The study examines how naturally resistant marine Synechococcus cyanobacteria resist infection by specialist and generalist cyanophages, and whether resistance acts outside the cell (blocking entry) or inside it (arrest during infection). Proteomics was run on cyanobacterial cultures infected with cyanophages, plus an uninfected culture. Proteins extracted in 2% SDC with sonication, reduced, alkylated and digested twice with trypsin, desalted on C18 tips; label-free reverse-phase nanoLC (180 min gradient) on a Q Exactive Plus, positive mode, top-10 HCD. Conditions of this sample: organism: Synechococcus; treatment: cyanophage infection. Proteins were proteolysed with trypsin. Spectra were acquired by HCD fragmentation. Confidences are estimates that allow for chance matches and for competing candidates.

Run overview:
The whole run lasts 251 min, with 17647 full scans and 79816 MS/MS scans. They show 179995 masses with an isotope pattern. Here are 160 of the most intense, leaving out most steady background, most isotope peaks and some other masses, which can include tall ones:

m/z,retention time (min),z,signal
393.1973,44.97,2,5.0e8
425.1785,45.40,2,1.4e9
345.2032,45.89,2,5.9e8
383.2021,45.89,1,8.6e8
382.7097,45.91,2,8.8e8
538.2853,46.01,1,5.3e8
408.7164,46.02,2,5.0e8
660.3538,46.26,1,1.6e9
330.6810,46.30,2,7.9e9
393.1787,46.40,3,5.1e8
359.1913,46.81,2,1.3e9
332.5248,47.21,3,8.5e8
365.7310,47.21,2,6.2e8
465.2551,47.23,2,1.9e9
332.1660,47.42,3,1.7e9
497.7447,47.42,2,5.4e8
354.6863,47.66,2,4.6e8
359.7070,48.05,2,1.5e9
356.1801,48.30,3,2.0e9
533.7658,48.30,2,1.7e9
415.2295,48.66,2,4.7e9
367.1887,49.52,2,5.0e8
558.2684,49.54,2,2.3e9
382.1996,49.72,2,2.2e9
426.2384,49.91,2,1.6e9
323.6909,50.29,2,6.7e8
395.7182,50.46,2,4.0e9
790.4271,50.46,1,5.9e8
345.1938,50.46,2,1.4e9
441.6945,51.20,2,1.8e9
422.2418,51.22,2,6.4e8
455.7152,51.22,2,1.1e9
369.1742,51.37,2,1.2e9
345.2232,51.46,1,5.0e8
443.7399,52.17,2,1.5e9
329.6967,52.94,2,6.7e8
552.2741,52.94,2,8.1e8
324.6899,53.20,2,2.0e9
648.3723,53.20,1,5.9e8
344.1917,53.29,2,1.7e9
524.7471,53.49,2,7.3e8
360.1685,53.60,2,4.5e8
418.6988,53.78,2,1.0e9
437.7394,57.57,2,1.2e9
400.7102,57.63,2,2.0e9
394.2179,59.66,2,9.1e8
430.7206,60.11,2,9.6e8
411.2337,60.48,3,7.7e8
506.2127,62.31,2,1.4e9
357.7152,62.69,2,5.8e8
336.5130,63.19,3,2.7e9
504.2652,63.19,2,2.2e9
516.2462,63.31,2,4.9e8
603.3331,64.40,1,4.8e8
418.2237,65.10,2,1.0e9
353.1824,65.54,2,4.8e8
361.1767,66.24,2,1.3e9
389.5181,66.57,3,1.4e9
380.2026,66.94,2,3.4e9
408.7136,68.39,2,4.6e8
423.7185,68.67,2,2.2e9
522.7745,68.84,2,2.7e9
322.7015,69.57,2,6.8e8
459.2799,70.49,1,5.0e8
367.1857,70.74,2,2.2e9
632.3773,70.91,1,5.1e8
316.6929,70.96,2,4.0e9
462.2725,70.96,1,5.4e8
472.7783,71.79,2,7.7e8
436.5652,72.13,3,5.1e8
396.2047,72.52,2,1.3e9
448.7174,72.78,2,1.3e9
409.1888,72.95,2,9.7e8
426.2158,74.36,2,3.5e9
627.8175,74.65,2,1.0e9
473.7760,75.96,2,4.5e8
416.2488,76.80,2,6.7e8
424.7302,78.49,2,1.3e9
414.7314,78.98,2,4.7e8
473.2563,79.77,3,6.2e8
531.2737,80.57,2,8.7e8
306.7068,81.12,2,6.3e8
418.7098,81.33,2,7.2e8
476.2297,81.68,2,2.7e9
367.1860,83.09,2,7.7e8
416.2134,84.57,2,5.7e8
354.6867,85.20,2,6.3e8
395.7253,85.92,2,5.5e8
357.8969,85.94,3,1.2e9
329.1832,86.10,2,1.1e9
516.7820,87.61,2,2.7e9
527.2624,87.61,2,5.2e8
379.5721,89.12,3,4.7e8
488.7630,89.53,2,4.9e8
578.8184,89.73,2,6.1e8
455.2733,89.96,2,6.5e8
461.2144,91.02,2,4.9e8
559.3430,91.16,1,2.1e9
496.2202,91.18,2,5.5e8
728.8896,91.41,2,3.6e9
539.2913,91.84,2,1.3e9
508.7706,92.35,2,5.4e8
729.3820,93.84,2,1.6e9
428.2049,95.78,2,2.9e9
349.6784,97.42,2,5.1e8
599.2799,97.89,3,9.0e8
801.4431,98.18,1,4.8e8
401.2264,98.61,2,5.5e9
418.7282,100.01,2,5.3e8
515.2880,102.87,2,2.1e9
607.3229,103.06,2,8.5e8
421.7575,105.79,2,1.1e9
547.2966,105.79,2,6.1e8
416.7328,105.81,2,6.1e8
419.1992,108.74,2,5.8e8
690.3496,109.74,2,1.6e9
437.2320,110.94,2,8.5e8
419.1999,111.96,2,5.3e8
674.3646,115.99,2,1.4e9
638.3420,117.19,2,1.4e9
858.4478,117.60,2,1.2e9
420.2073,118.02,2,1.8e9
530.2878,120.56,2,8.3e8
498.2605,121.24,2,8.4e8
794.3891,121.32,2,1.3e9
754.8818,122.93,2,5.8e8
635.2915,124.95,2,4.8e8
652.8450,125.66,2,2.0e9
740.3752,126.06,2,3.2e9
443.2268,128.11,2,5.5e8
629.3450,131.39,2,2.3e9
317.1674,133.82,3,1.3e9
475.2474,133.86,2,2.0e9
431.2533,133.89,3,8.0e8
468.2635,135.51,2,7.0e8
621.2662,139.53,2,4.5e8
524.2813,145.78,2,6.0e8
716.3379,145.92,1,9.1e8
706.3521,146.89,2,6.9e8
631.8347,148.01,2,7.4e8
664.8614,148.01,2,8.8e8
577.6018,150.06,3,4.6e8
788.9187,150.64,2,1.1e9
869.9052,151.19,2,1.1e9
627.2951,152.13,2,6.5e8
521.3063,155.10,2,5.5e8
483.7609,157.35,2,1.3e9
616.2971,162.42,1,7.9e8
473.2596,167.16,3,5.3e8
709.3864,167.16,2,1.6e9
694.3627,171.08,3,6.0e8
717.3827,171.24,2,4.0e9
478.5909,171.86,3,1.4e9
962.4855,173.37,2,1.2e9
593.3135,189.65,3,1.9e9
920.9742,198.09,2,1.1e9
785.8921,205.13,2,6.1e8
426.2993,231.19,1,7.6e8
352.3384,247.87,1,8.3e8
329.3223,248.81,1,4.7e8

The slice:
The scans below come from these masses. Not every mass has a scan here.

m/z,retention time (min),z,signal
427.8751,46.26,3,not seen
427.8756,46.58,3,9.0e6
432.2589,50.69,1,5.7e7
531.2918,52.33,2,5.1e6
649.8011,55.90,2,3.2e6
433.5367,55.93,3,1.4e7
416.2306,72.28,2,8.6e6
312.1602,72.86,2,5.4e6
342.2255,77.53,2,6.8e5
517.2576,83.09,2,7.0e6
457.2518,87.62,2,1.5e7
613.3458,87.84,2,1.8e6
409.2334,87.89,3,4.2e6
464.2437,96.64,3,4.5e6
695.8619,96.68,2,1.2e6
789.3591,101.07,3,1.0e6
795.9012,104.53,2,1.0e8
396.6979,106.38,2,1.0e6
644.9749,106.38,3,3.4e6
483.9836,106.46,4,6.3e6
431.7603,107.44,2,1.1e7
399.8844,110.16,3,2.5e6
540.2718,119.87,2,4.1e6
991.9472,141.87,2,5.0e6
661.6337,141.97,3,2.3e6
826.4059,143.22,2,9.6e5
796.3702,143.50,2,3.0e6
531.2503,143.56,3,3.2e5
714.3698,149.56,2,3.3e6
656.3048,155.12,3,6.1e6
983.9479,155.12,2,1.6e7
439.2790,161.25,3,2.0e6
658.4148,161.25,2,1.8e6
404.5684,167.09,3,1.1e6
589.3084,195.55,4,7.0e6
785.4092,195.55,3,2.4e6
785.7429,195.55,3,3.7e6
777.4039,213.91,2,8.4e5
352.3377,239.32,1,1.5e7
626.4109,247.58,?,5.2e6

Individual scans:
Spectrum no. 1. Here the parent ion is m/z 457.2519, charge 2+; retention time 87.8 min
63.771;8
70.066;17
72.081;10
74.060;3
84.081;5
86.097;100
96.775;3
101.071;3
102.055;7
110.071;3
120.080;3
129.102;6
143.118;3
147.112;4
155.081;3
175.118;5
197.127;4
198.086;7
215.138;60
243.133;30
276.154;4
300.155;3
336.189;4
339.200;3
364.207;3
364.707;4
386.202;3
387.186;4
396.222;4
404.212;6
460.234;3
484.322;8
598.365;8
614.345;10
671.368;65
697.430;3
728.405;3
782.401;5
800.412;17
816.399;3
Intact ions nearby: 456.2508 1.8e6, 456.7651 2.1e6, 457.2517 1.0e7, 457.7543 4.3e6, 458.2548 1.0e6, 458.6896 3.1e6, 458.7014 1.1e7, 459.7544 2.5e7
Assigned peaks: y1 = 147.112, y2 = 276.154, y3 = 404.212, y5 = 614.345, y6 = 671.368, y6 2+ = 336.189, y7 = 800.412, b2 = 243.133, b3 = 300.155, y1-H2O = 129.102, y3-H2O = 386.202, y3-NH3 = 387.186, y7-H2O = 782.401, a2 = 215.138, internal GP = 155.081, internal PLQ = 339.200, internal GPLQ = 396.222, P immonium = 70.066, K-NH3 immonium = 84.081, L/I immonium = 86.097, Q immonium = 101.071, E immonium = 102.055
Top hit: LEGPLQEK
Confidence: 99%
Not ruled out: none

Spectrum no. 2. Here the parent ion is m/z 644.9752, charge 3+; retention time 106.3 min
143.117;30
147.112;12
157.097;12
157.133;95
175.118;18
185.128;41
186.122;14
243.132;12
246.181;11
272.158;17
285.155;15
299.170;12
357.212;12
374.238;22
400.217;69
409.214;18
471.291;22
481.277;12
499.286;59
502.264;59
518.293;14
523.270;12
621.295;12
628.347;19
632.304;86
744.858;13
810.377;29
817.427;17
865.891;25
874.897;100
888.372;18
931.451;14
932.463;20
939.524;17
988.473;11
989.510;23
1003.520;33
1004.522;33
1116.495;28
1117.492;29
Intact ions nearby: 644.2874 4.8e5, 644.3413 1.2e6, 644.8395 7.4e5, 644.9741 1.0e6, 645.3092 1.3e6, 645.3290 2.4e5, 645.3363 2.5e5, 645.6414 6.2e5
Assigned peaks: y1 = 147.112, y5 = 632.304, y7 = 817.427, y7 2+ = 409.214, y9 2+ = 523.270, y13 2+ = 744.858, y14 2+ = 810.377, y15 2+ = 874.897, y16 3+ = 621.295, b2 = 185.128, b10 = 1116.495, y15-H2O 2+ = 865.891, a2 = 157.133, internal GK = 186.122, internal IE = 243.132, b10 isotope = 1117.492
Top hit: AIEMGRDDLDGKPEQMK
Confidence: 99%
Not ruled out: none

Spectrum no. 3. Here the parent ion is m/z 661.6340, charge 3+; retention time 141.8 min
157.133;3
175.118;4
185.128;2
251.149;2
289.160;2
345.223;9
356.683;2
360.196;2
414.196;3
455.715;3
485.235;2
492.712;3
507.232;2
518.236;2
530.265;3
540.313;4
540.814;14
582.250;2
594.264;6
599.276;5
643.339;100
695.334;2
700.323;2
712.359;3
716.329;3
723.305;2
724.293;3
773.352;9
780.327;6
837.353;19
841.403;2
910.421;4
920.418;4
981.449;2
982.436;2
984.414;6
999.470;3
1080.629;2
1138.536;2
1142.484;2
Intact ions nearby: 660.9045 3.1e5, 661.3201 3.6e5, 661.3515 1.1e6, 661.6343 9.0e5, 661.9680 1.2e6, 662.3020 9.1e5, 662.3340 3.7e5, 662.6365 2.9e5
Assigned peaks: y1 = 175.118, y2 = 289.160, y3 = 360.196, y4 = 507.232, y5 = 594.264, y6 = 723.305, y7 = 780.327, y8 = 837.353, y9 = 984.414, y9 2+ = 492.712, y11 = 1142.484, b4 = 414.196, b5 = 485.235, b6 = 599.276, b7 = 712.359, b8 = 841.403, b10 = 999.470, y5-CH4SO = 530.265, y7-CH4SO = 716.329, y8-CH4SO = 773.352, y9-CH4SO = 920.418, b6-NH3 = 582.250, b7-NH3 = 695.334, b9-H2O = 910.421, b10-NH3 = 982.436
Top hit: PSTQANLESAFGGESM(ox)ANR
Confidence: 99%
Not ruled out: none

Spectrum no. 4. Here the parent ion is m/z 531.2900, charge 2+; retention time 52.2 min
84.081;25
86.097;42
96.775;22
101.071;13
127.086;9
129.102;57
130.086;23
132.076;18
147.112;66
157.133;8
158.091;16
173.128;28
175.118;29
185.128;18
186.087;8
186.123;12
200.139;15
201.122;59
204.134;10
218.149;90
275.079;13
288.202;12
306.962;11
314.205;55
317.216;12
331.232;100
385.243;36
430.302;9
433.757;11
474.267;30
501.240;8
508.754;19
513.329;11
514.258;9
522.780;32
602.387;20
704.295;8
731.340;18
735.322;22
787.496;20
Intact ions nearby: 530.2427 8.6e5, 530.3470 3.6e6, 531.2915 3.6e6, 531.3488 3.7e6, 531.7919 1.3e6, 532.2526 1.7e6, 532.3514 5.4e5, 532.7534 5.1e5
Assigned peaks: y1 = 147.112, y2 = 218.149, y3 = 331.232, y4 = 430.302, y6 = 602.387, y7 = 787.496, y8 2+ = 474.267, b2 = 275.079, b6 = 731.340, y1-H2O = 129.102, y1-NH3 = 130.086, y2-H2O = 200.139, y2-NH3 = 201.122, y3-NH3 = 314.205, y5-H2O = 513.329, y7-H2O 2+ = 385.243, precursor-NH3 2+ = 522.780, internal LA-CO = 157.133, internal LA = 185.128, K-NH3 immonium = 84.081, L/I immonium = 86.097
Top hit: NC(cam)K(cam)ATVLAK
Confidence: 90%
Not ruled out: none

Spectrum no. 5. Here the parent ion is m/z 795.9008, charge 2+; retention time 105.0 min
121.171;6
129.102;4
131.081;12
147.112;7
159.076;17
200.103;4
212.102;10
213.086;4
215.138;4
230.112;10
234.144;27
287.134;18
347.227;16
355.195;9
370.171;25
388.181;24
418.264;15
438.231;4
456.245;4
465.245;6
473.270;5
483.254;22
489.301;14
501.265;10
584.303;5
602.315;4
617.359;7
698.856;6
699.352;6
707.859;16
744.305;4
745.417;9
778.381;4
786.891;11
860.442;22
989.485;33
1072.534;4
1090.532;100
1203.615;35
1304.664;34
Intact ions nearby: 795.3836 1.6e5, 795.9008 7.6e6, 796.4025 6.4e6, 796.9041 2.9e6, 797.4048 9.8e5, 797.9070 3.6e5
Assigned peaks: y1 = 147.112, y2 = 234.144, y3 = 347.227, y4 = 418.264, y5 = 489.301, y6 = 617.359, y7 = 745.417, y8 = 860.442, y9 = 989.485, y10 = 1090.532, y11 = 1203.615, y12 = 1304.664, b2 = 159.076, b3 = 287.134, b4 = 388.181, b5 = 501.265, b6 = 602.315, y1-H2O = 129.102, y13-H2O 2+ = 707.859, b4-H2O = 370.171, b5-H2O = 483.254, b6-H2O = 584.303, a2 = 131.081, a5 = 473.270, precursor-H2O 2+ = 786.891, internal AQ = 200.103, internal QT-H2O = 212.102, internal TL = 215.138, internal QT = 230.112
Top hit: SAQTLTEDQQAALSK
Confidence: 99%
Not ruled out: none

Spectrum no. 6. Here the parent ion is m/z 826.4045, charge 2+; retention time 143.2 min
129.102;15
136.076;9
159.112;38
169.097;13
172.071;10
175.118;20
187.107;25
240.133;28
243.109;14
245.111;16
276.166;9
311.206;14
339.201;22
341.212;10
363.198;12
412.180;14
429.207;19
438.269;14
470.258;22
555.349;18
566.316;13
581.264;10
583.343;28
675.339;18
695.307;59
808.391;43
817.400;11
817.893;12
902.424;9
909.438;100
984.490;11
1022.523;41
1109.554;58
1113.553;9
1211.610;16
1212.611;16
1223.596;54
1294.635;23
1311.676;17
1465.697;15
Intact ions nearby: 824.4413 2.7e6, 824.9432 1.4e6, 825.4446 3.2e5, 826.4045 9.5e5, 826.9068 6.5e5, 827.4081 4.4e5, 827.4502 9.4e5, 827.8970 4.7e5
Assigned peaks: y1 = 175.118, y3 = 363.198, y4 = 581.264, y5 = 695.307, y6 = 808.391, y7 = 909.438, y8 = 1022.523, y9 = 1109.554, y10 = 1223.596, y11 = 1294.635, y13 = 1465.697, b2 = 187.107, b5 = 429.207, b2-H2O = 169.097, b5-NH3 = 412.180, a2 = 159.112, precursor-H2O 2+ = 817.400, precursor-NH3 2+ = 817.893, internal GN = 172.071, internal GNA = 243.109
Top hit: SVGNANSLTINW(diox)TSR
Confidence: 90%
Not ruled out: none

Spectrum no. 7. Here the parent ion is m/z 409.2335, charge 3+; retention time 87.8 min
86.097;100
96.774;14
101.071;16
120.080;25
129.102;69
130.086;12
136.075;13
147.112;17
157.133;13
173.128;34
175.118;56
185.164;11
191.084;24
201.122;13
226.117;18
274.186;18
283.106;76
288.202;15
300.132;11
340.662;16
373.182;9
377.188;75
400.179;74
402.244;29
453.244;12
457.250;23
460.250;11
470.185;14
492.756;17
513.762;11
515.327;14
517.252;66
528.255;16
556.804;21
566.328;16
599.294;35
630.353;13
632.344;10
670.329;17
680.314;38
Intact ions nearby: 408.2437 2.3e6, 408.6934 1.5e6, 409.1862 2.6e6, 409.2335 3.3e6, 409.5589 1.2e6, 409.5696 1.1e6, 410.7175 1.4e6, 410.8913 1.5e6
Assigned peaks: y1 = 175.118, y2 = 274.186, y3 = 402.244, y4 = 515.327, y5 = 630.353, y8 2+ = 492.756, y9 2+ = 556.804, internal PQED = 470.185, L/I immonium = 86.097, Q immonium = 101.071
Top hit: LKPQEDLQVR
Confidence: 99%
Not ruled out: none

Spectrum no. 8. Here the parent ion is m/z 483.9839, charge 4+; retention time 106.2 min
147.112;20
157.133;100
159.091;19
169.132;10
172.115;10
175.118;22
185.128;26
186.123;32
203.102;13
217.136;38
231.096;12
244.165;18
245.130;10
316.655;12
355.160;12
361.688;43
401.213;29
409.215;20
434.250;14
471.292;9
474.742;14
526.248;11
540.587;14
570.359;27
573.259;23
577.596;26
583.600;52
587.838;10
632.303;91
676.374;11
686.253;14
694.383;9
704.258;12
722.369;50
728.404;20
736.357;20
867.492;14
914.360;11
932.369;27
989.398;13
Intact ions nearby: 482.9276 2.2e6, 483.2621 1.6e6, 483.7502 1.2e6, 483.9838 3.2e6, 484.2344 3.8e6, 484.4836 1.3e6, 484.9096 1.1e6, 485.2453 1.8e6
Same neutral mass as scan 2, at another charge and at about the same time. Recurring here: scan 2's b2, y1, y5 and y7 2+.
Assigned peaks: y1 = 147.112, y5 = 632.303, y5 2+ = 316.655, y7 2+ = 409.215, y14 3+ = 540.587, y15 3+ = 583.600, b2 = 185.128, a2 = 157.133, internal PEQ = 355.160
Top hit: AIEMGRDDLDGKPEQMK
Confidence: 90%
Not ruled out: none

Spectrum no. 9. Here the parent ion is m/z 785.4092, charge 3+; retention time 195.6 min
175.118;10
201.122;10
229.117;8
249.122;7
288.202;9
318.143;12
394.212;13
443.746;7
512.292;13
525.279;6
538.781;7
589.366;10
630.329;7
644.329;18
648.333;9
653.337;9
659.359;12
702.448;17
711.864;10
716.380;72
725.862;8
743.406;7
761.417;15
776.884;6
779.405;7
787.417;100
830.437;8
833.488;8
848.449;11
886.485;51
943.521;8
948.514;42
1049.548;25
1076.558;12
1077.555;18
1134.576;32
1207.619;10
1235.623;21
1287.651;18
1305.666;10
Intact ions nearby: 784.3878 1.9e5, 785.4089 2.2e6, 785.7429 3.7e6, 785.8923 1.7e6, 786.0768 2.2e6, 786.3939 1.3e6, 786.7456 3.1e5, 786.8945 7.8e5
Assigned peaks: y1 = 175.118, y2 = 288.202, y4 = 512.292, y5 = 659.359, y6 = 716.380, y7 = 787.417, y7 2+ = 394.212, y8 = 886.485, y8 2+ = 443.746, y9 = 1049.548, y9 2+ = 525.279, y11 = 1207.619, b2 = 229.117, b5 = 648.333, b6 = 761.417, b7 = 848.449, b9 = 1076.558, b9 2+ = 538.781, b12 = 1305.666, b12 2+ = 653.337, b6-H2O = 743.406, b7-H2O = 830.437, b8-H2O = 943.521, b12-H2O = 1287.651, b12-H2O 2+ = 644.329, b13-H2O 2+ = 725.862, a2 = 201.122, precursor-H2O 3+ = 779.405
Top hit: EVYK(cam)ALSIDAGTYVAGFSHLR
Confidence: 65%
Not ruled out: none

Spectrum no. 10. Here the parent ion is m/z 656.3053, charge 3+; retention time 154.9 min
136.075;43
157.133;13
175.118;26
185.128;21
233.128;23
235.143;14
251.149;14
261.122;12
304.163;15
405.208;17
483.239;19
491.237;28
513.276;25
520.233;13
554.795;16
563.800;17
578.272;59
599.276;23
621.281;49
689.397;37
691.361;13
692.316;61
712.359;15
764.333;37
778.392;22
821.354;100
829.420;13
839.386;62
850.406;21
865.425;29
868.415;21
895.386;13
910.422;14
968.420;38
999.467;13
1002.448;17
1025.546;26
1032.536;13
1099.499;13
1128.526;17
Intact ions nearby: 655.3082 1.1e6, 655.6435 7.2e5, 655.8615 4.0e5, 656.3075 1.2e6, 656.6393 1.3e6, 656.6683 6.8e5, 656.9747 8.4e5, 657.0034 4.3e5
Relative to scan 3, this peptide measures about 15.99 Da lighter. Recurring here: that scan's b6, b7, b10 and y1. Moved by the same mass: scan 3's y4 to 491.237, y5 to 578.272, y7 to 764.333, y8 to 821.354, y9 to 968.420.
Assigned peaks: y1 = 175.118, y4 = 491.237, y5 = 578.272, y7 = 764.333, y8 = 821.354, y9 = 968.420, y10 2+ = 520.233, b6 = 599.276, b7 = 712.359, b10 = 999.467, b9-H2O = 910.422, b11-H2O = 1128.526
Top hit: PSTQANLESAFGGESMANR
Confidence: 99%
Not ruled out: none

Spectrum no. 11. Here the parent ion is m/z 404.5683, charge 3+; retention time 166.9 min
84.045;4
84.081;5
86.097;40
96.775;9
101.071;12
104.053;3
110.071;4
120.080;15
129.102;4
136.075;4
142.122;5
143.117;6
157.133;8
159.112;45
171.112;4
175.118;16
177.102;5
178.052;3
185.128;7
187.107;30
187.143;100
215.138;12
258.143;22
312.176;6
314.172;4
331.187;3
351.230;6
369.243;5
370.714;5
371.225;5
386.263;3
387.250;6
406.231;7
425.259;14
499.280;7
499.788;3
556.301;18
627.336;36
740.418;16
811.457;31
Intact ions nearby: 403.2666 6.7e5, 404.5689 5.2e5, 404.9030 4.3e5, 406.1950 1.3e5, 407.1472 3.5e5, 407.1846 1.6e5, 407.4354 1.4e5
Assigned peaks: y1 = 175.118, y2 = 312.176, y3 = 425.259, y4 = 556.301, y5 = 627.336, y5 2+ = 314.172, y6 = 740.418, y6 2+ = 370.714, y7 = 811.457, y7 2+ = 406.231, y9 2+ = 499.280, b2 = 215.138, a2 = 187.143, internal VA-CO = 143.117, internal AL-CO = 157.133, internal SV-CO = 159.112, internal VA = 171.112, internal AL = 185.128, internal SV = 187.107, internal SVA = 258.143, internal ISVA = 371.225, L/I immonium = 86.097, M immonium = 104.053, H immonium = 110.071
Top hit: TISVALAMLHR
Confidence: 99%
Not ruled out: none

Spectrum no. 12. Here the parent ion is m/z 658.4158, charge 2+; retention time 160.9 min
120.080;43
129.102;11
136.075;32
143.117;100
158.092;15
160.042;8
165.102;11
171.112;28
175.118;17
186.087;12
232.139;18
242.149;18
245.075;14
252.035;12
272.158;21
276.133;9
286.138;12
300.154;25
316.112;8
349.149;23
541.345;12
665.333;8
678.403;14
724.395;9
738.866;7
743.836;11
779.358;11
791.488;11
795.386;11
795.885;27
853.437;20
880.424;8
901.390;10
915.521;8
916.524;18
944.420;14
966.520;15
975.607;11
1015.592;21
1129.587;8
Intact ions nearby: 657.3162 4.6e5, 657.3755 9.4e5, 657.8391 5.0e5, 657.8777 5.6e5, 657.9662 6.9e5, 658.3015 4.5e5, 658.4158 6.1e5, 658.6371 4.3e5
Assigned peaks: y1 = 175.118, y5 = 541.345, y6 = 678.403, y7 = 791.488, y9 = 975.607, b2 = 171.112, b3 = 242.149, y1-NH3 = 158.092, a2 = 143.117
Top hit: GIAVAILHPGLVR
Confidence: 99%
Not ruled out: none

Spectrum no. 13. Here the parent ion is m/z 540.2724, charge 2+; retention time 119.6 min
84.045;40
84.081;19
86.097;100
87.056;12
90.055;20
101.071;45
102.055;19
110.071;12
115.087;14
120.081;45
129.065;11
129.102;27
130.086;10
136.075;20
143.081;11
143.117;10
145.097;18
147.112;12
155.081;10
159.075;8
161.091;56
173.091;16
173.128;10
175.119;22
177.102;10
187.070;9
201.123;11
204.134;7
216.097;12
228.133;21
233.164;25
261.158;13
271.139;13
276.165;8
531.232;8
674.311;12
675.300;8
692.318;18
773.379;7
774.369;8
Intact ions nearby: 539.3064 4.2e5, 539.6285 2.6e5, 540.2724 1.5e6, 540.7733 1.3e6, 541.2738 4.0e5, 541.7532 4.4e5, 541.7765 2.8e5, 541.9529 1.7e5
Assigned peaks: y1 = 90.055, y2 = 161.091, b2 = 261.158, b6 = 692.318, y2-H2O = 143.081, y3-H2O = 271.139, b6-H2O = 674.311, b6-NH3 = 675.300, b7-H2O = 773.379, b7-NH3 = 774.369, a2 = 233.164, internal LS-CO = 173.128, internal LS = 201.123, internal NT = 216.097, internal VQ = 228.133, E-H2O immonium = 84.045, L/I immonium = 86.097, N immonium = 87.056, Q immonium = 101.071, E immonium = 102.055, F immonium = 120.081
Top hit: FLSNTEVQAA
Confidence: 80%
Not ruled out: none

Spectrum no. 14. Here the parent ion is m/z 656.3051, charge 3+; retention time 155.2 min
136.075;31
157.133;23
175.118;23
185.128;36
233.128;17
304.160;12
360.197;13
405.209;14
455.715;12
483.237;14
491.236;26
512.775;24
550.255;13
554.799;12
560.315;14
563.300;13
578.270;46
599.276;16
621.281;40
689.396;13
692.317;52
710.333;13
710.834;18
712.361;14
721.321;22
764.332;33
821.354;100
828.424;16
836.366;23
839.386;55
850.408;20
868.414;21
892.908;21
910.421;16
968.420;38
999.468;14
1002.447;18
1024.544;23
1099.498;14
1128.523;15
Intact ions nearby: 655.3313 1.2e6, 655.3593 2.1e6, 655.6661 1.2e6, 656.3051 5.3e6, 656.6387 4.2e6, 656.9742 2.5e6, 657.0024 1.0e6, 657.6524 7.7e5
The same precursor as scan 10 and at about the same time. Shared peaks include that scan's b7, b10, y1, y4, y5, y7, y8 and y9.
Assigned peaks: y1 = 175.118, y3 = 360.197, y4 = 491.236, y5 = 578.270, y7 = 764.332, y8 = 821.354, y9 = 968.420, b6 = 599.276, b7 = 712.361, b10 = 999.468, b9-H2O = 910.421, b11-H2O = 1128.523
Top hit: PSTQANLESAFGGESMANR
Confidence: 99%
Not ruled out: none

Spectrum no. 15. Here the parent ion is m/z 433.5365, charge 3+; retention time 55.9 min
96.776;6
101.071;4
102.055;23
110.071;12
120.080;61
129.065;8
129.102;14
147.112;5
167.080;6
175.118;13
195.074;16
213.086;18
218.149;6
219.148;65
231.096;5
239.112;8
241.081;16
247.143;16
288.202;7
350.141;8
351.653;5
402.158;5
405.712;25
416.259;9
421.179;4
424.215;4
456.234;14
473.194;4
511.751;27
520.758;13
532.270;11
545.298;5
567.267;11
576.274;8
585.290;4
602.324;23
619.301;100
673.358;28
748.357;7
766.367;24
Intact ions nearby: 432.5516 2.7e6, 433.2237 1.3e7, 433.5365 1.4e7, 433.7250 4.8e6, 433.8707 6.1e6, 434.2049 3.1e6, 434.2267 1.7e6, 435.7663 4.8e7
Assigned peaks: y1 = 175.118, y2 = 288.202, y3 = 416.259, y4 = 545.298, y5 = 602.324, y6 = 673.358, y7 2+ = 405.712, y8 2+ = 456.234, y9 2+ = 520.758, y5-NH3 = 585.290, y9-H2O 2+ = 511.751, y10-H2O 2+ = 576.274, b2-H2O = 241.081, a1 = 102.055, a2 = 231.096, Q immonium = 101.071, H immonium = 110.071
Top hit: EEETHAGEQLR
Confidence: 99%
Not ruled out: none

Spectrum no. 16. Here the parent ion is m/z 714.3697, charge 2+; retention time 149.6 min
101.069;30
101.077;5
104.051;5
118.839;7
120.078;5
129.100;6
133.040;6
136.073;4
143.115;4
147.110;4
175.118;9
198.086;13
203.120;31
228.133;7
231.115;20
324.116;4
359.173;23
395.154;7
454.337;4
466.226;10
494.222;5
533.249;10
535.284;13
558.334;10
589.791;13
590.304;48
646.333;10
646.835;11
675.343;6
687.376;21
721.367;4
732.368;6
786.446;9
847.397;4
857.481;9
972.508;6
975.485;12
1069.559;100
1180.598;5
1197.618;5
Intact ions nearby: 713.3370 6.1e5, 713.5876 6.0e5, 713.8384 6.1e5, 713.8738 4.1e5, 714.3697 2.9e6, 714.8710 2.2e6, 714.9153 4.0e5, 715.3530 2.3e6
Assigned peaks: y1 = 175.118, y5 = 558.334, y6 = 687.376, y7 = 786.446, y8 = 857.481, y9 = 972.508, y10 = 1069.559, y10 2+ = 535.284, y11 = 1197.618, b2 = 231.115, b3 = 359.173, y11-NH3 = 1180.598, y11-H2O 2+ = 590.304, a2 = 203.120, internal VQ = 228.133, Q immonium = 101.069, M immonium = 104.051
Top hit: MVQPDAVEAAIQR
Confidence: 99%
Not ruled out: none

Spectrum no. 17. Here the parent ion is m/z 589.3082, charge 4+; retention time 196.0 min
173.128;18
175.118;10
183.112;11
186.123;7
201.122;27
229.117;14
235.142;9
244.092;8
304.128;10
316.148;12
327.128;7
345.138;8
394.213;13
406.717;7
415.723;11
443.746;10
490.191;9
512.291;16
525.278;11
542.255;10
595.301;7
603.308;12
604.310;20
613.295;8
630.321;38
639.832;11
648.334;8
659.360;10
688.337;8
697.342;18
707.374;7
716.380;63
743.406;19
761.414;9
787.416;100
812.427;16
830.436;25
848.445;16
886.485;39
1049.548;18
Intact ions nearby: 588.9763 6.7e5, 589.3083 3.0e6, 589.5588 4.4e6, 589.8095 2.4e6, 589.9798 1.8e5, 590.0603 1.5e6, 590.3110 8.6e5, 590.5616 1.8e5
Assigned peaks: y1 = 175.118, y4 = 512.291, y5 = 659.360, y6 = 716.380, y7 = 787.416, y7 2+ = 394.213, y8 = 886.485, y8 2+ = 443.746, y9 = 1049.548, y9 2+ = 525.278, y11 2+ = 604.310, y12 2+ = 639.832, y13 2+ = 697.342, b2 = 229.117, b5 = 648.334, b6 = 761.414, b7 = 848.445, y11-H2O 2+ = 595.301, y13-H2O 2+ = 688.337, b5-H2O = 630.321, b6-H2O = 743.406, b7-H2O = 830.436, b7-H2O 2+ = 415.723, a2 = 201.122, internal DAG = 244.092, internal SID = 316.148, internal DAGT = 345.138
Top hit: EVYK(cam)ALSIDAGTYVAGFSHLR
Confidence: 60%
Not ruled out: (cam)-EVYKALSIDAGTYVAGFSHLR, 10%
The fragments leave the site open.

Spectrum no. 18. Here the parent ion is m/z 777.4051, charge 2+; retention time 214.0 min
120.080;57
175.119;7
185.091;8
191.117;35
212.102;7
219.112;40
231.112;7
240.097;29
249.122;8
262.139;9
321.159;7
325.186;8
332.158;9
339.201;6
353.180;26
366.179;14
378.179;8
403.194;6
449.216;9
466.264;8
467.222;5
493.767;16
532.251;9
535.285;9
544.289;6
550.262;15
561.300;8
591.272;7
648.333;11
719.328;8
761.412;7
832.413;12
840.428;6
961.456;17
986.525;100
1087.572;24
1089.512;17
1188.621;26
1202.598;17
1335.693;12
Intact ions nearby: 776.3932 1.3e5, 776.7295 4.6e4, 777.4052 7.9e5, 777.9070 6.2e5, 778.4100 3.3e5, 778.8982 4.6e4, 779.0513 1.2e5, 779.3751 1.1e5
Assigned peaks: y2 = 262.139, y4 = 561.300, y5 = 648.333, y6 = 761.412, y8 = 986.525, y8 2+ = 493.767, y9 = 1087.572, y9 2+ = 544.289, y10 = 1188.621, y11 = 1335.693, b2 = 219.112, b3 = 366.179, b4 = 467.222, y9-H2O 2+ = 535.285, b4-H2O = 449.216, b5-H2O = 550.262, a2 = 191.117, internal FT-H2O = 231.112, internal FT = 249.122, internal PQL = 339.201, F immonium = 120.080
Top hit: AFFTTPQLSWIDK
Confidence: 99%
Not ruled out: none

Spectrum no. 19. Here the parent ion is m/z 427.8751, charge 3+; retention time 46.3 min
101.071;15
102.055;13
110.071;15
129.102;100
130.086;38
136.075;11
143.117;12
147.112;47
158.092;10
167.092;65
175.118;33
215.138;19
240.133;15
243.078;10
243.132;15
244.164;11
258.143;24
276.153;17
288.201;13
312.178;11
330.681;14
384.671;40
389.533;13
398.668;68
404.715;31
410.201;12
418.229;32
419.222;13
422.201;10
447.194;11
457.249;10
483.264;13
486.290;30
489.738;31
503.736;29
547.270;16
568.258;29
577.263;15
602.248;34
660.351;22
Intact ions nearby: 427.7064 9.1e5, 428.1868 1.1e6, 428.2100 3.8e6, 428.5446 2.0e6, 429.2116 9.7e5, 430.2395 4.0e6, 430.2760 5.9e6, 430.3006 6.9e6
Assigned peaks: y1 = 147.112, y2 = 276.153, y4 = 486.290, y6 2+ = 404.715, y9 3+ = 389.533, b5 = 602.248, b6 2+ = 398.668, b7 2+ = 447.194, b8 2+ = 503.736, b9 2+ = 568.258, y1-H2O = 129.102, y1-NH3 = 130.086, y2-H2O = 258.143, precursor-NH3 3+ = 422.201, Q immonium = 101.071, E immonium = 102.055, H immonium = 110.071
Top hit: DRDSQH(cam)PIEK
Confidence: 60%
Not ruled out: (cam)-DRDSQHPIEK, 5%; D(cam)RDSQHPIEK, 5%
The fragments leave the site open.

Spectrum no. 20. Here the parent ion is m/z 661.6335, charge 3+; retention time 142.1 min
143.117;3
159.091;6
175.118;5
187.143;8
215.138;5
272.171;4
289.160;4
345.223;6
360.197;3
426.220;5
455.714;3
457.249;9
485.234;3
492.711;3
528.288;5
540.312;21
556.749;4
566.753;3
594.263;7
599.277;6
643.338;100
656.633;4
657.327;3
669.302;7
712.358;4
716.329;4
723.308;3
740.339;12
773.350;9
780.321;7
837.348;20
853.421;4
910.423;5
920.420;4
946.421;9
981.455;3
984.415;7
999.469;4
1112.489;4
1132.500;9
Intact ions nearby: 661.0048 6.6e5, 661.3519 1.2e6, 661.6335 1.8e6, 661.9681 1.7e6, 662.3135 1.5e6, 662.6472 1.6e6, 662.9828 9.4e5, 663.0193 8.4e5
Same precursor as scan 3 and at about the same time. Recurring here: scan 3's y2, y3, y5, y6, y7, y8, y9 and y9 2+.
Assigned peaks: y1 = 175.118, y2 = 289.160, y3 = 360.197, y5 = 594.263, y6 = 723.308, y7 = 780.321, y8 = 837.348, y9 = 984.415, y9 2+ = 492.711, b5 = 485.234, b6 = 599.277, b7 = 712.358, b10 = 999.469, y7-CH4SO = 716.329, y8-CH4SO = 773.350, y9-CH4SO = 920.420, b9-H2O = 910.423, b10-H2O = 981.455
Top hit: PSTQANLESAFGGESM(ox)ANR
Confidence: 99%
Not ruled out: none

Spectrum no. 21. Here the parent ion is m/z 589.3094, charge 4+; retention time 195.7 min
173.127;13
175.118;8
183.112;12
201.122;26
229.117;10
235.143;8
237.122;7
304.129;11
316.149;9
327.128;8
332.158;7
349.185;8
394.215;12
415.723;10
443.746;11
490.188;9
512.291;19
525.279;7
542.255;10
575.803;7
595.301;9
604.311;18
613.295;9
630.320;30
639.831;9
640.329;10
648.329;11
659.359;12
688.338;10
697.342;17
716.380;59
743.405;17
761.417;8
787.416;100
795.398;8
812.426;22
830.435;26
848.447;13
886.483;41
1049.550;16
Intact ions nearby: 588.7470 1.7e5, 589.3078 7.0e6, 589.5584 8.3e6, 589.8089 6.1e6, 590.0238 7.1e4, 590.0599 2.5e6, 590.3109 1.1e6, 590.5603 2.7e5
Assigned peaks: y1 = 175.118, y4 = 512.291, y5 = 659.359, y6 = 716.380, y7 = 787.416, y7 2+ = 394.215, y8 = 886.483, y8 2+ = 443.746, y9 = 1049.550, y9 2+ = 525.279, y10 2+ = 575.803, y11 2+ = 604.311, y12 2+ = 639.831, y13 2+ = 697.342, b2 = 229.117, b5 = 648.329, b6 = 761.417, b7 = 848.447, y11-H2O 2+ = 595.301, y13-H2O 2+ = 688.338, b5-H2O = 630.320, b6-H2O = 743.405, b7-H2O = 830.435, b7-H2O 2+ = 415.723, a2 = 201.122, internal SID = 316.149, internal YK(cam) = 349.185, y12 2+ isotope = 640.329
Top hit: EVYK(cam)ALSIDAGTYVAGFSHLR
Confidence: 55%
Not ruled out: (cam)-EVYKALSIDAGTYVAGFSHLR, 10%
The fragments leave the site open.

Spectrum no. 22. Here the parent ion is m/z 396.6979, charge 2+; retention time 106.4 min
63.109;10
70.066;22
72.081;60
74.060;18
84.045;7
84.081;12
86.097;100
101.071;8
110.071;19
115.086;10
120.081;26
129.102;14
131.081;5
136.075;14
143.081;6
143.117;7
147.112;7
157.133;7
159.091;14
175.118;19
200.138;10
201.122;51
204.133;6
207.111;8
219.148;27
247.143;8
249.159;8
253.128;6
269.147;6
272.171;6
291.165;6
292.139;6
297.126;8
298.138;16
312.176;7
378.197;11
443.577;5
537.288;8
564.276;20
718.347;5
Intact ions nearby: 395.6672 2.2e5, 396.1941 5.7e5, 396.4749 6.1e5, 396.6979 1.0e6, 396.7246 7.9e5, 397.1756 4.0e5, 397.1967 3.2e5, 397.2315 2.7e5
Assigned peaks: y1 = 147.112, y2 = 204.133, y3 = 291.165, y4 = 378.197, y5 = 564.276, y1-H2O = 129.102, a2 = 201.122, K-NH3 immonium = 84.081, L/I immonium = 86.097, W immonium = 159.091
Top hit: DLWSSGK
Confidence: 99%
Not ruled out: none

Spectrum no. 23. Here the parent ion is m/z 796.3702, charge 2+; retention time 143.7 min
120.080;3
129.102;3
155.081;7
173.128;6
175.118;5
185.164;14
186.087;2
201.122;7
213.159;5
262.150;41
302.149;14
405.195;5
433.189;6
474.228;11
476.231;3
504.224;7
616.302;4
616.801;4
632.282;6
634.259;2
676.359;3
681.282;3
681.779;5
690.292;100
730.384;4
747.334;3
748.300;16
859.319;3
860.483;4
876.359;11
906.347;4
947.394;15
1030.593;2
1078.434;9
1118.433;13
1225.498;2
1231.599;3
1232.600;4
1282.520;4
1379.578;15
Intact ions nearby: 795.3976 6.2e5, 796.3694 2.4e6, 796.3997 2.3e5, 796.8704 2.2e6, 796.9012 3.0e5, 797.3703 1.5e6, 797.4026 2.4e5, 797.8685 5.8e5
Assigned peaks: y1 = 175.118, y2 = 262.150, y4 = 474.228, y5 = 634.259, y7 = 748.300, y8 = 876.359, y9 = 947.394, y10 = 1078.434, y11 = 1225.498, y12 = 1282.520, y13 = 1379.578, y13 2+ = 690.292, b2 = 213.159, y13-H2O 2+ = 681.282, y13-NH3 2+ = 681.779, a2 = 185.164, internal PG = 155.081, internal QG = 186.087, internal PGF = 302.149, internal PGFM = 433.189, internal PGFMA = 504.224, internal PGFMAQ = 632.282, F immonium = 120.080
Top hit: VIPGFMAQGGC(cam)PN(deam)SR
Confidence: 99%
Not ruled out: none

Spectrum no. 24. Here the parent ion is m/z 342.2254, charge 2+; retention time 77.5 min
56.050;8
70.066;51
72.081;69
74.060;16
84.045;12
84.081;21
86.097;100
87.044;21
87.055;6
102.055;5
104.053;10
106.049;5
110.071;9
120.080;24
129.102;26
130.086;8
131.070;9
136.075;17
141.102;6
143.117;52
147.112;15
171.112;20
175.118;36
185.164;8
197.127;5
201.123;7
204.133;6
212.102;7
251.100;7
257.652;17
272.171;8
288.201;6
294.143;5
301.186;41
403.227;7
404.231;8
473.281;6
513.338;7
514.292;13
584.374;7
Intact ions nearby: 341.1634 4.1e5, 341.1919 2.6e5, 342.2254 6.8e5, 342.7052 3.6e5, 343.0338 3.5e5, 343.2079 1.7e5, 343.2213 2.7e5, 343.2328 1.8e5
Assigned peaks: y1 = 147.112, y2 = 204.133, y3 = 301.186, y5 = 513.338, y6 = 584.374, b2 = 171.112, y1-H2O = 129.102, y1-NH3 = 130.086, a2 = 143.117, P immonium = 70.066, V immonium = 72.081, K-NH3 immonium = 84.081, L/I immonium = 86.097
Top hit: VAVLPGK
Confidence: 98%
Not ruled out: none

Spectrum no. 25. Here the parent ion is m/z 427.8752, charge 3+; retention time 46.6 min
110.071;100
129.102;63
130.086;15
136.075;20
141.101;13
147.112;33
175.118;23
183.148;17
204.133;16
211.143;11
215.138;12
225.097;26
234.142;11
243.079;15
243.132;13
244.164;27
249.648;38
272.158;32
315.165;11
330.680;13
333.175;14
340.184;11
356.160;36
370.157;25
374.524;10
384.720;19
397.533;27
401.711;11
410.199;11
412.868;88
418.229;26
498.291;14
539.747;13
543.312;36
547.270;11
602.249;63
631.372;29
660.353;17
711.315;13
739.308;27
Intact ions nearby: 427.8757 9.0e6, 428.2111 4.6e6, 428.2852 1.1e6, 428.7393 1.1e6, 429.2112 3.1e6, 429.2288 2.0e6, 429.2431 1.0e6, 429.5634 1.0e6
Assigned peaks: y1 = 147.112, y2 = 333.175, y4 = 543.312, y4 2+ = 272.158, b5 = 602.249, b6 = 739.308, b6 2+ = 370.157, y1-H2O = 129.102, y1-NH3 = 130.086, y2-H2O = 315.165, a6 = 711.315, H immonium = 110.071
Top hit: DRDSQHPIE(cam)K
Confidence: 40%
Not ruled out: none

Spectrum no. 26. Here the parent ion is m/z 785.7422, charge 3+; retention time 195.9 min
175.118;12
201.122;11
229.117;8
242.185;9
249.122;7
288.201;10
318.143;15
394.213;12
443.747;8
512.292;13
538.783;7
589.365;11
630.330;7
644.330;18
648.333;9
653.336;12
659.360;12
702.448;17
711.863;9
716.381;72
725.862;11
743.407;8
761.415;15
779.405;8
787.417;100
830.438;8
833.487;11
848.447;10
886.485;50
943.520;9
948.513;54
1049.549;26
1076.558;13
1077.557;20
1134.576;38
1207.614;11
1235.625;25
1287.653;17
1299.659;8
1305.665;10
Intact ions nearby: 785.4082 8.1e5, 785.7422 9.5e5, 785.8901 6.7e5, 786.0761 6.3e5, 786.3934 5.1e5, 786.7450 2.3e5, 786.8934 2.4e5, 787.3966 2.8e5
Assigned peaks: y1 = 175.118, y2 = 288.201, y4 = 512.292, y5 = 659.360, y6 = 716.381, y7 = 787.417, y7 2+ = 394.213, y8 = 886.485, y8 2+ = 443.747, y9 = 1049.549, y11 = 1207.614, b2 = 229.117, a2 = 201.122
Top hit: EVYK(cm)ALSIDAGTYVAGFSHLR
Confidence: 35%
Not ruled out: none

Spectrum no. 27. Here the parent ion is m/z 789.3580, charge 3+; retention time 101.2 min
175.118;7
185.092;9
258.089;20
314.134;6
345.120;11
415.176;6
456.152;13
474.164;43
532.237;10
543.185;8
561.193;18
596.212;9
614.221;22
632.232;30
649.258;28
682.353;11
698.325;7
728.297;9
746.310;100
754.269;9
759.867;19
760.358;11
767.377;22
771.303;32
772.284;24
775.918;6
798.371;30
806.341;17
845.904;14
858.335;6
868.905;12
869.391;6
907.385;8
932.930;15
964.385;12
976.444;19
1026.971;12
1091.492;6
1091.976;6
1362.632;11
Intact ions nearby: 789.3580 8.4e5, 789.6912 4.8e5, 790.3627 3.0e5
Assigned peaks: y1 = 175.118, y7 = 798.371, y14 2+ = 759.867, y16 2+ = 868.905, y18 2+ = 932.930, y19 2+ = 976.444, y20 2+ = 1026.971, y21 2+ = 1091.492, b2 = 185.092, b3 = 314.134
Top hit: SPETSGASMPQSTAHVPDGEQPR
Confidence: 90%
Not ruled out: none

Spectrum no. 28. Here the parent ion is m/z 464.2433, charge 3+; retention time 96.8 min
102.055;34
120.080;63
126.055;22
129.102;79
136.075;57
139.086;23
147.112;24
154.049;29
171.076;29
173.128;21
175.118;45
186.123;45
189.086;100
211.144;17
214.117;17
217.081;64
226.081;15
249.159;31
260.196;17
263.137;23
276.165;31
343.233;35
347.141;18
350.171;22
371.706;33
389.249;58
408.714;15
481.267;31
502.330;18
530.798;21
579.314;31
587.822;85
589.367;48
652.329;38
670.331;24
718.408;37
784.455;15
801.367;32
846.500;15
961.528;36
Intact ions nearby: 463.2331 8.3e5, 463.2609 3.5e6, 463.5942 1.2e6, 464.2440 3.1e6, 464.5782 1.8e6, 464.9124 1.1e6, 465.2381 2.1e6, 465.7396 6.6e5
Assigned peaks: y1 = 175.118, y2 = 276.165, y3 = 389.249, y4 = 502.330, y5 = 589.367, y6 = 718.408, y7 = 846.500, y8 = 961.528, y8 2+ = 481.267, y9 2+ = 530.798, y10 2+ = 587.822, b2 = 217.081, y3-H2O 2+ = 186.123, y10-NH3 2+ = 579.314, a2 = 189.086, internal NV = 214.117, E immonium = 102.055
Top hit: SENVDKESLLTR
Confidence: 99%
Not ruled out: none

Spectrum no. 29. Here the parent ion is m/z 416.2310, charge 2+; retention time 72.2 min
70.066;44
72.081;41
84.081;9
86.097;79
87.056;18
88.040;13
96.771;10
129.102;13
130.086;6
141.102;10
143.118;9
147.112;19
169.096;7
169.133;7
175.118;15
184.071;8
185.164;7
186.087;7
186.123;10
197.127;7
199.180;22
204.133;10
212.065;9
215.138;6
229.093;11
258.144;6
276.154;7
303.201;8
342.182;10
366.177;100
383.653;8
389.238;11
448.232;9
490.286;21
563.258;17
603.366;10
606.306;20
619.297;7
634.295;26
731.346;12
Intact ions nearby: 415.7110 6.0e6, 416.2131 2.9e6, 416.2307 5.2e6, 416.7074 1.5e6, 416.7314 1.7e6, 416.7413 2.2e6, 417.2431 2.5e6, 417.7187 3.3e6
Assigned peaks: y1 = 147.112, y2 = 276.154, y3 = 389.238, y4 = 490.286, y5 = 603.366, b2 = 229.093, y1-H2O = 129.102, y1-NH3 = 130.086, y2-H2O = 258.144, b2-NH3 = 212.065, a1 = 87.056, K-NH3 immonium = 84.081, L/I immonium = 86.097
Top hit: NNITLEK
Confidence: 99%
Not ruled out: none
Probable co-eluting peptide: VPADLC(cam)R/2 at m/z 415.71, with y1 = 175.118, b2 = 197.127, y3 = 448.232, y4 = 563.258, y5 = 634.295, y6 = 731.346

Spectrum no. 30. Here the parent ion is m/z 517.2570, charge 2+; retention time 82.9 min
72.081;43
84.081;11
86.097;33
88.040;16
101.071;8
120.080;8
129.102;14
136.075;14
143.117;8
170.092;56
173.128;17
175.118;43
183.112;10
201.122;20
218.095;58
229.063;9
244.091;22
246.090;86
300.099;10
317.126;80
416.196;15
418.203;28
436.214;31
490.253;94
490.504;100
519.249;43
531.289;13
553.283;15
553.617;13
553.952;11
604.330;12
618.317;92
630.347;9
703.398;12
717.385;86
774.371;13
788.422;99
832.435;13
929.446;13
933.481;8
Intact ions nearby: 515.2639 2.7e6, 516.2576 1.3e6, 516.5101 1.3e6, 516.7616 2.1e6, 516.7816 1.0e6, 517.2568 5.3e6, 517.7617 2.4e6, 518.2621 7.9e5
Assigned peaks: y1 = 175.118, y4 = 418.203, y5 = 519.249, y6 = 618.317, y7 = 717.385, y8 = 788.422, b2 = 246.090, b3 = 317.126, b4 = 416.196, b2-NH3 = 229.063, b3-NH3 = 300.099, a2 = 218.095, internal VT-CO = 173.128, internal VT-H2O = 183.112, internal VT = 201.122, internal GAD = 244.091, V immonium = 72.081, D immonium = 88.040
Top hit: NMAVVTGADR
Confidence: 99%
Not ruled out: none

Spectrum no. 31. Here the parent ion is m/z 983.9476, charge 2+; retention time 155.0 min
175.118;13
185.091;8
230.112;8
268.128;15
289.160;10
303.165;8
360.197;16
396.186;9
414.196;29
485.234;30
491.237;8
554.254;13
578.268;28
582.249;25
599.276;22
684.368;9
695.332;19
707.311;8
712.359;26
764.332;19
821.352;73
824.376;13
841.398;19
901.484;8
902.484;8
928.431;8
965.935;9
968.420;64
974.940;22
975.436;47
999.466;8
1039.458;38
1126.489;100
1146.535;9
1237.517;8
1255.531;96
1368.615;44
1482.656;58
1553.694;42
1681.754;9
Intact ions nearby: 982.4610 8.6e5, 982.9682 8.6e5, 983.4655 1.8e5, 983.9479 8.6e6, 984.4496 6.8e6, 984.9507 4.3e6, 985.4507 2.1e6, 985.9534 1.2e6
The same neutral mass as scan 14, at another charge and at about the same time. Recurring here: scan 14's b10, y1, y3, y4, y5, y7, y8 and y9.
Assigned peaks: y1 = 175.118, y2 = 289.160, y3 = 360.197, y4 = 491.237, y5 = 578.268, y6 = 707.311, y7 = 764.332, y8 = 821.352, y9 = 968.420, y10 = 1039.458, y11 = 1126.489, y12 = 1255.531, y13 = 1368.615, y14 = 1482.656, y15 = 1553.694, y16 = 1681.754, b2 = 185.091, b4 = 414.196, b5 = 485.234, b6 = 599.276, b7 = 712.359, b8 = 841.398, b9 = 928.431, b10 = 999.466, b11 = 1146.535, y12-H2O = 1237.517, b3-H2O = 268.128, b4-H2O = 396.186, b6-NH3 = 582.249, b7-NH3 = 695.332, b8-NH3 = 824.376, a7 = 684.368, precursor-H2O 2+ = 974.940, precursor-NH3 2+ = 975.436, internal TQ = 230.112
Top hit: PSTQANLESAFGGESMANR
Confidence: 99%
Not ruled out: none

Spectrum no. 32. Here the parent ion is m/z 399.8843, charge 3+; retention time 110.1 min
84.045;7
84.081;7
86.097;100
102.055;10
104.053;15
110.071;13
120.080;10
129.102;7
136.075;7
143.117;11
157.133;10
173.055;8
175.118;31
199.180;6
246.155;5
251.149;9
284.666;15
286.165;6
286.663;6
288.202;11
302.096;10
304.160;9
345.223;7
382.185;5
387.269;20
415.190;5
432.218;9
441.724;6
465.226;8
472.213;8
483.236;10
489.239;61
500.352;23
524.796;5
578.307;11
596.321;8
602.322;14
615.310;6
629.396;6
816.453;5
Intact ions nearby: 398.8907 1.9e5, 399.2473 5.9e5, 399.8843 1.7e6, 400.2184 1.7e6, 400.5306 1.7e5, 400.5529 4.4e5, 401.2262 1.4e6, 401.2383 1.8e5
Assigned peaks: y1 = 175.118, y2 = 304.160, y3 = 432.218, y4 = 489.239, y5 = 602.322, y7 = 816.453, b3 = 382.185, b4 = 483.236, b5 = 596.321, y3-NH3 = 415.190, y4-NH3 = 472.213, y9-H2O 2+ = 524.796, b4-H2O = 465.226, b5-H2O = 578.307, internal LH = 251.149, E-H2O immonium = 84.045, L/I immonium = 86.097, E immonium = 102.055, M immonium = 104.053, H immonium = 110.071
Top hit: MLHTLLGQER
Confidence: 99%
Not ruled out: none

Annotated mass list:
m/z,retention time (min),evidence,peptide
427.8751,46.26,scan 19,DRDSQH(cam)PIEK (uncertain)
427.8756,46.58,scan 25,DRDSQHPIE(cam)K (only a guess)
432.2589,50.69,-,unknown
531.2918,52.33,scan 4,NC(cam)K(cam)ATVLAK
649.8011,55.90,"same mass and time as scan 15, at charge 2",EEETHAGEQLR
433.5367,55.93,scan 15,EEETHAGEQLR
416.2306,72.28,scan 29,NNITLEK
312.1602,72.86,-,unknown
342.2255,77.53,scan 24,VAVLPGK
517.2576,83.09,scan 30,NMAVVTGADR
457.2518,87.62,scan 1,LEGPLQEK
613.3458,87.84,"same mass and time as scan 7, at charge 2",LKPQEDLQVR
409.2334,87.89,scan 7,LKPQEDLQVR
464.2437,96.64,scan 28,SENVDKESLLTR
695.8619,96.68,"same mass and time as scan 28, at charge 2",SENVDKESLLTR
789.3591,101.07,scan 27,SPETSGASMPQSTAHVPDGEQPR
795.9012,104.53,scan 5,SAQTLTEDQQAALSK
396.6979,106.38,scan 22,DLWSSGK
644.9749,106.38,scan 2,AIEMGRDDLDGKPEQMK
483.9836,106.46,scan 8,AIEMGRDDLDGKPEQMK
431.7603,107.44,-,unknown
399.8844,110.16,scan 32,MLHTLLGQER
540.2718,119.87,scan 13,FLSNTEVQAA (uncertain)
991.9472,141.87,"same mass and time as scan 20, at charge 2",PSTQANLESAFGGESM(ox)ANR
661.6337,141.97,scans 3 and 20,PSTQANLESAFGGESM(ox)ANR
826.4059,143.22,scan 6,SVGNANSLTINW(diox)TSR
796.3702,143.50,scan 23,VIPGFMAQGGC(cam)PN(deam)SR
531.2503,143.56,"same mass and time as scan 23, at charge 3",VIPGFMAQGGC(cam)PN(deam)SR
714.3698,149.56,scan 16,MVQPDAVEAAIQR
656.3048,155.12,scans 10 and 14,PSTQANLESAFGGESMANR
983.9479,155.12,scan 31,PSTQANLESAFGGESMANR
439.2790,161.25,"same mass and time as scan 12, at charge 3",GIAVAILHPGLVR
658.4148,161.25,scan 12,GIAVAILHPGLVR
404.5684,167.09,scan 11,TISVALAMLHR
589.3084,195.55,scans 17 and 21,EVYK(cam)ALSIDAGTYVAGFSHLR (uncertain)
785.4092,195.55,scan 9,EVYK(cam)ALSIDAGTYVAGFSHLR (uncertain)
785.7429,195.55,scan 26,EVYK(cm)ALSIDAGTYVAGFSHLR (only a guess)
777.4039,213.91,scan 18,AFFTTPQLSWIDK
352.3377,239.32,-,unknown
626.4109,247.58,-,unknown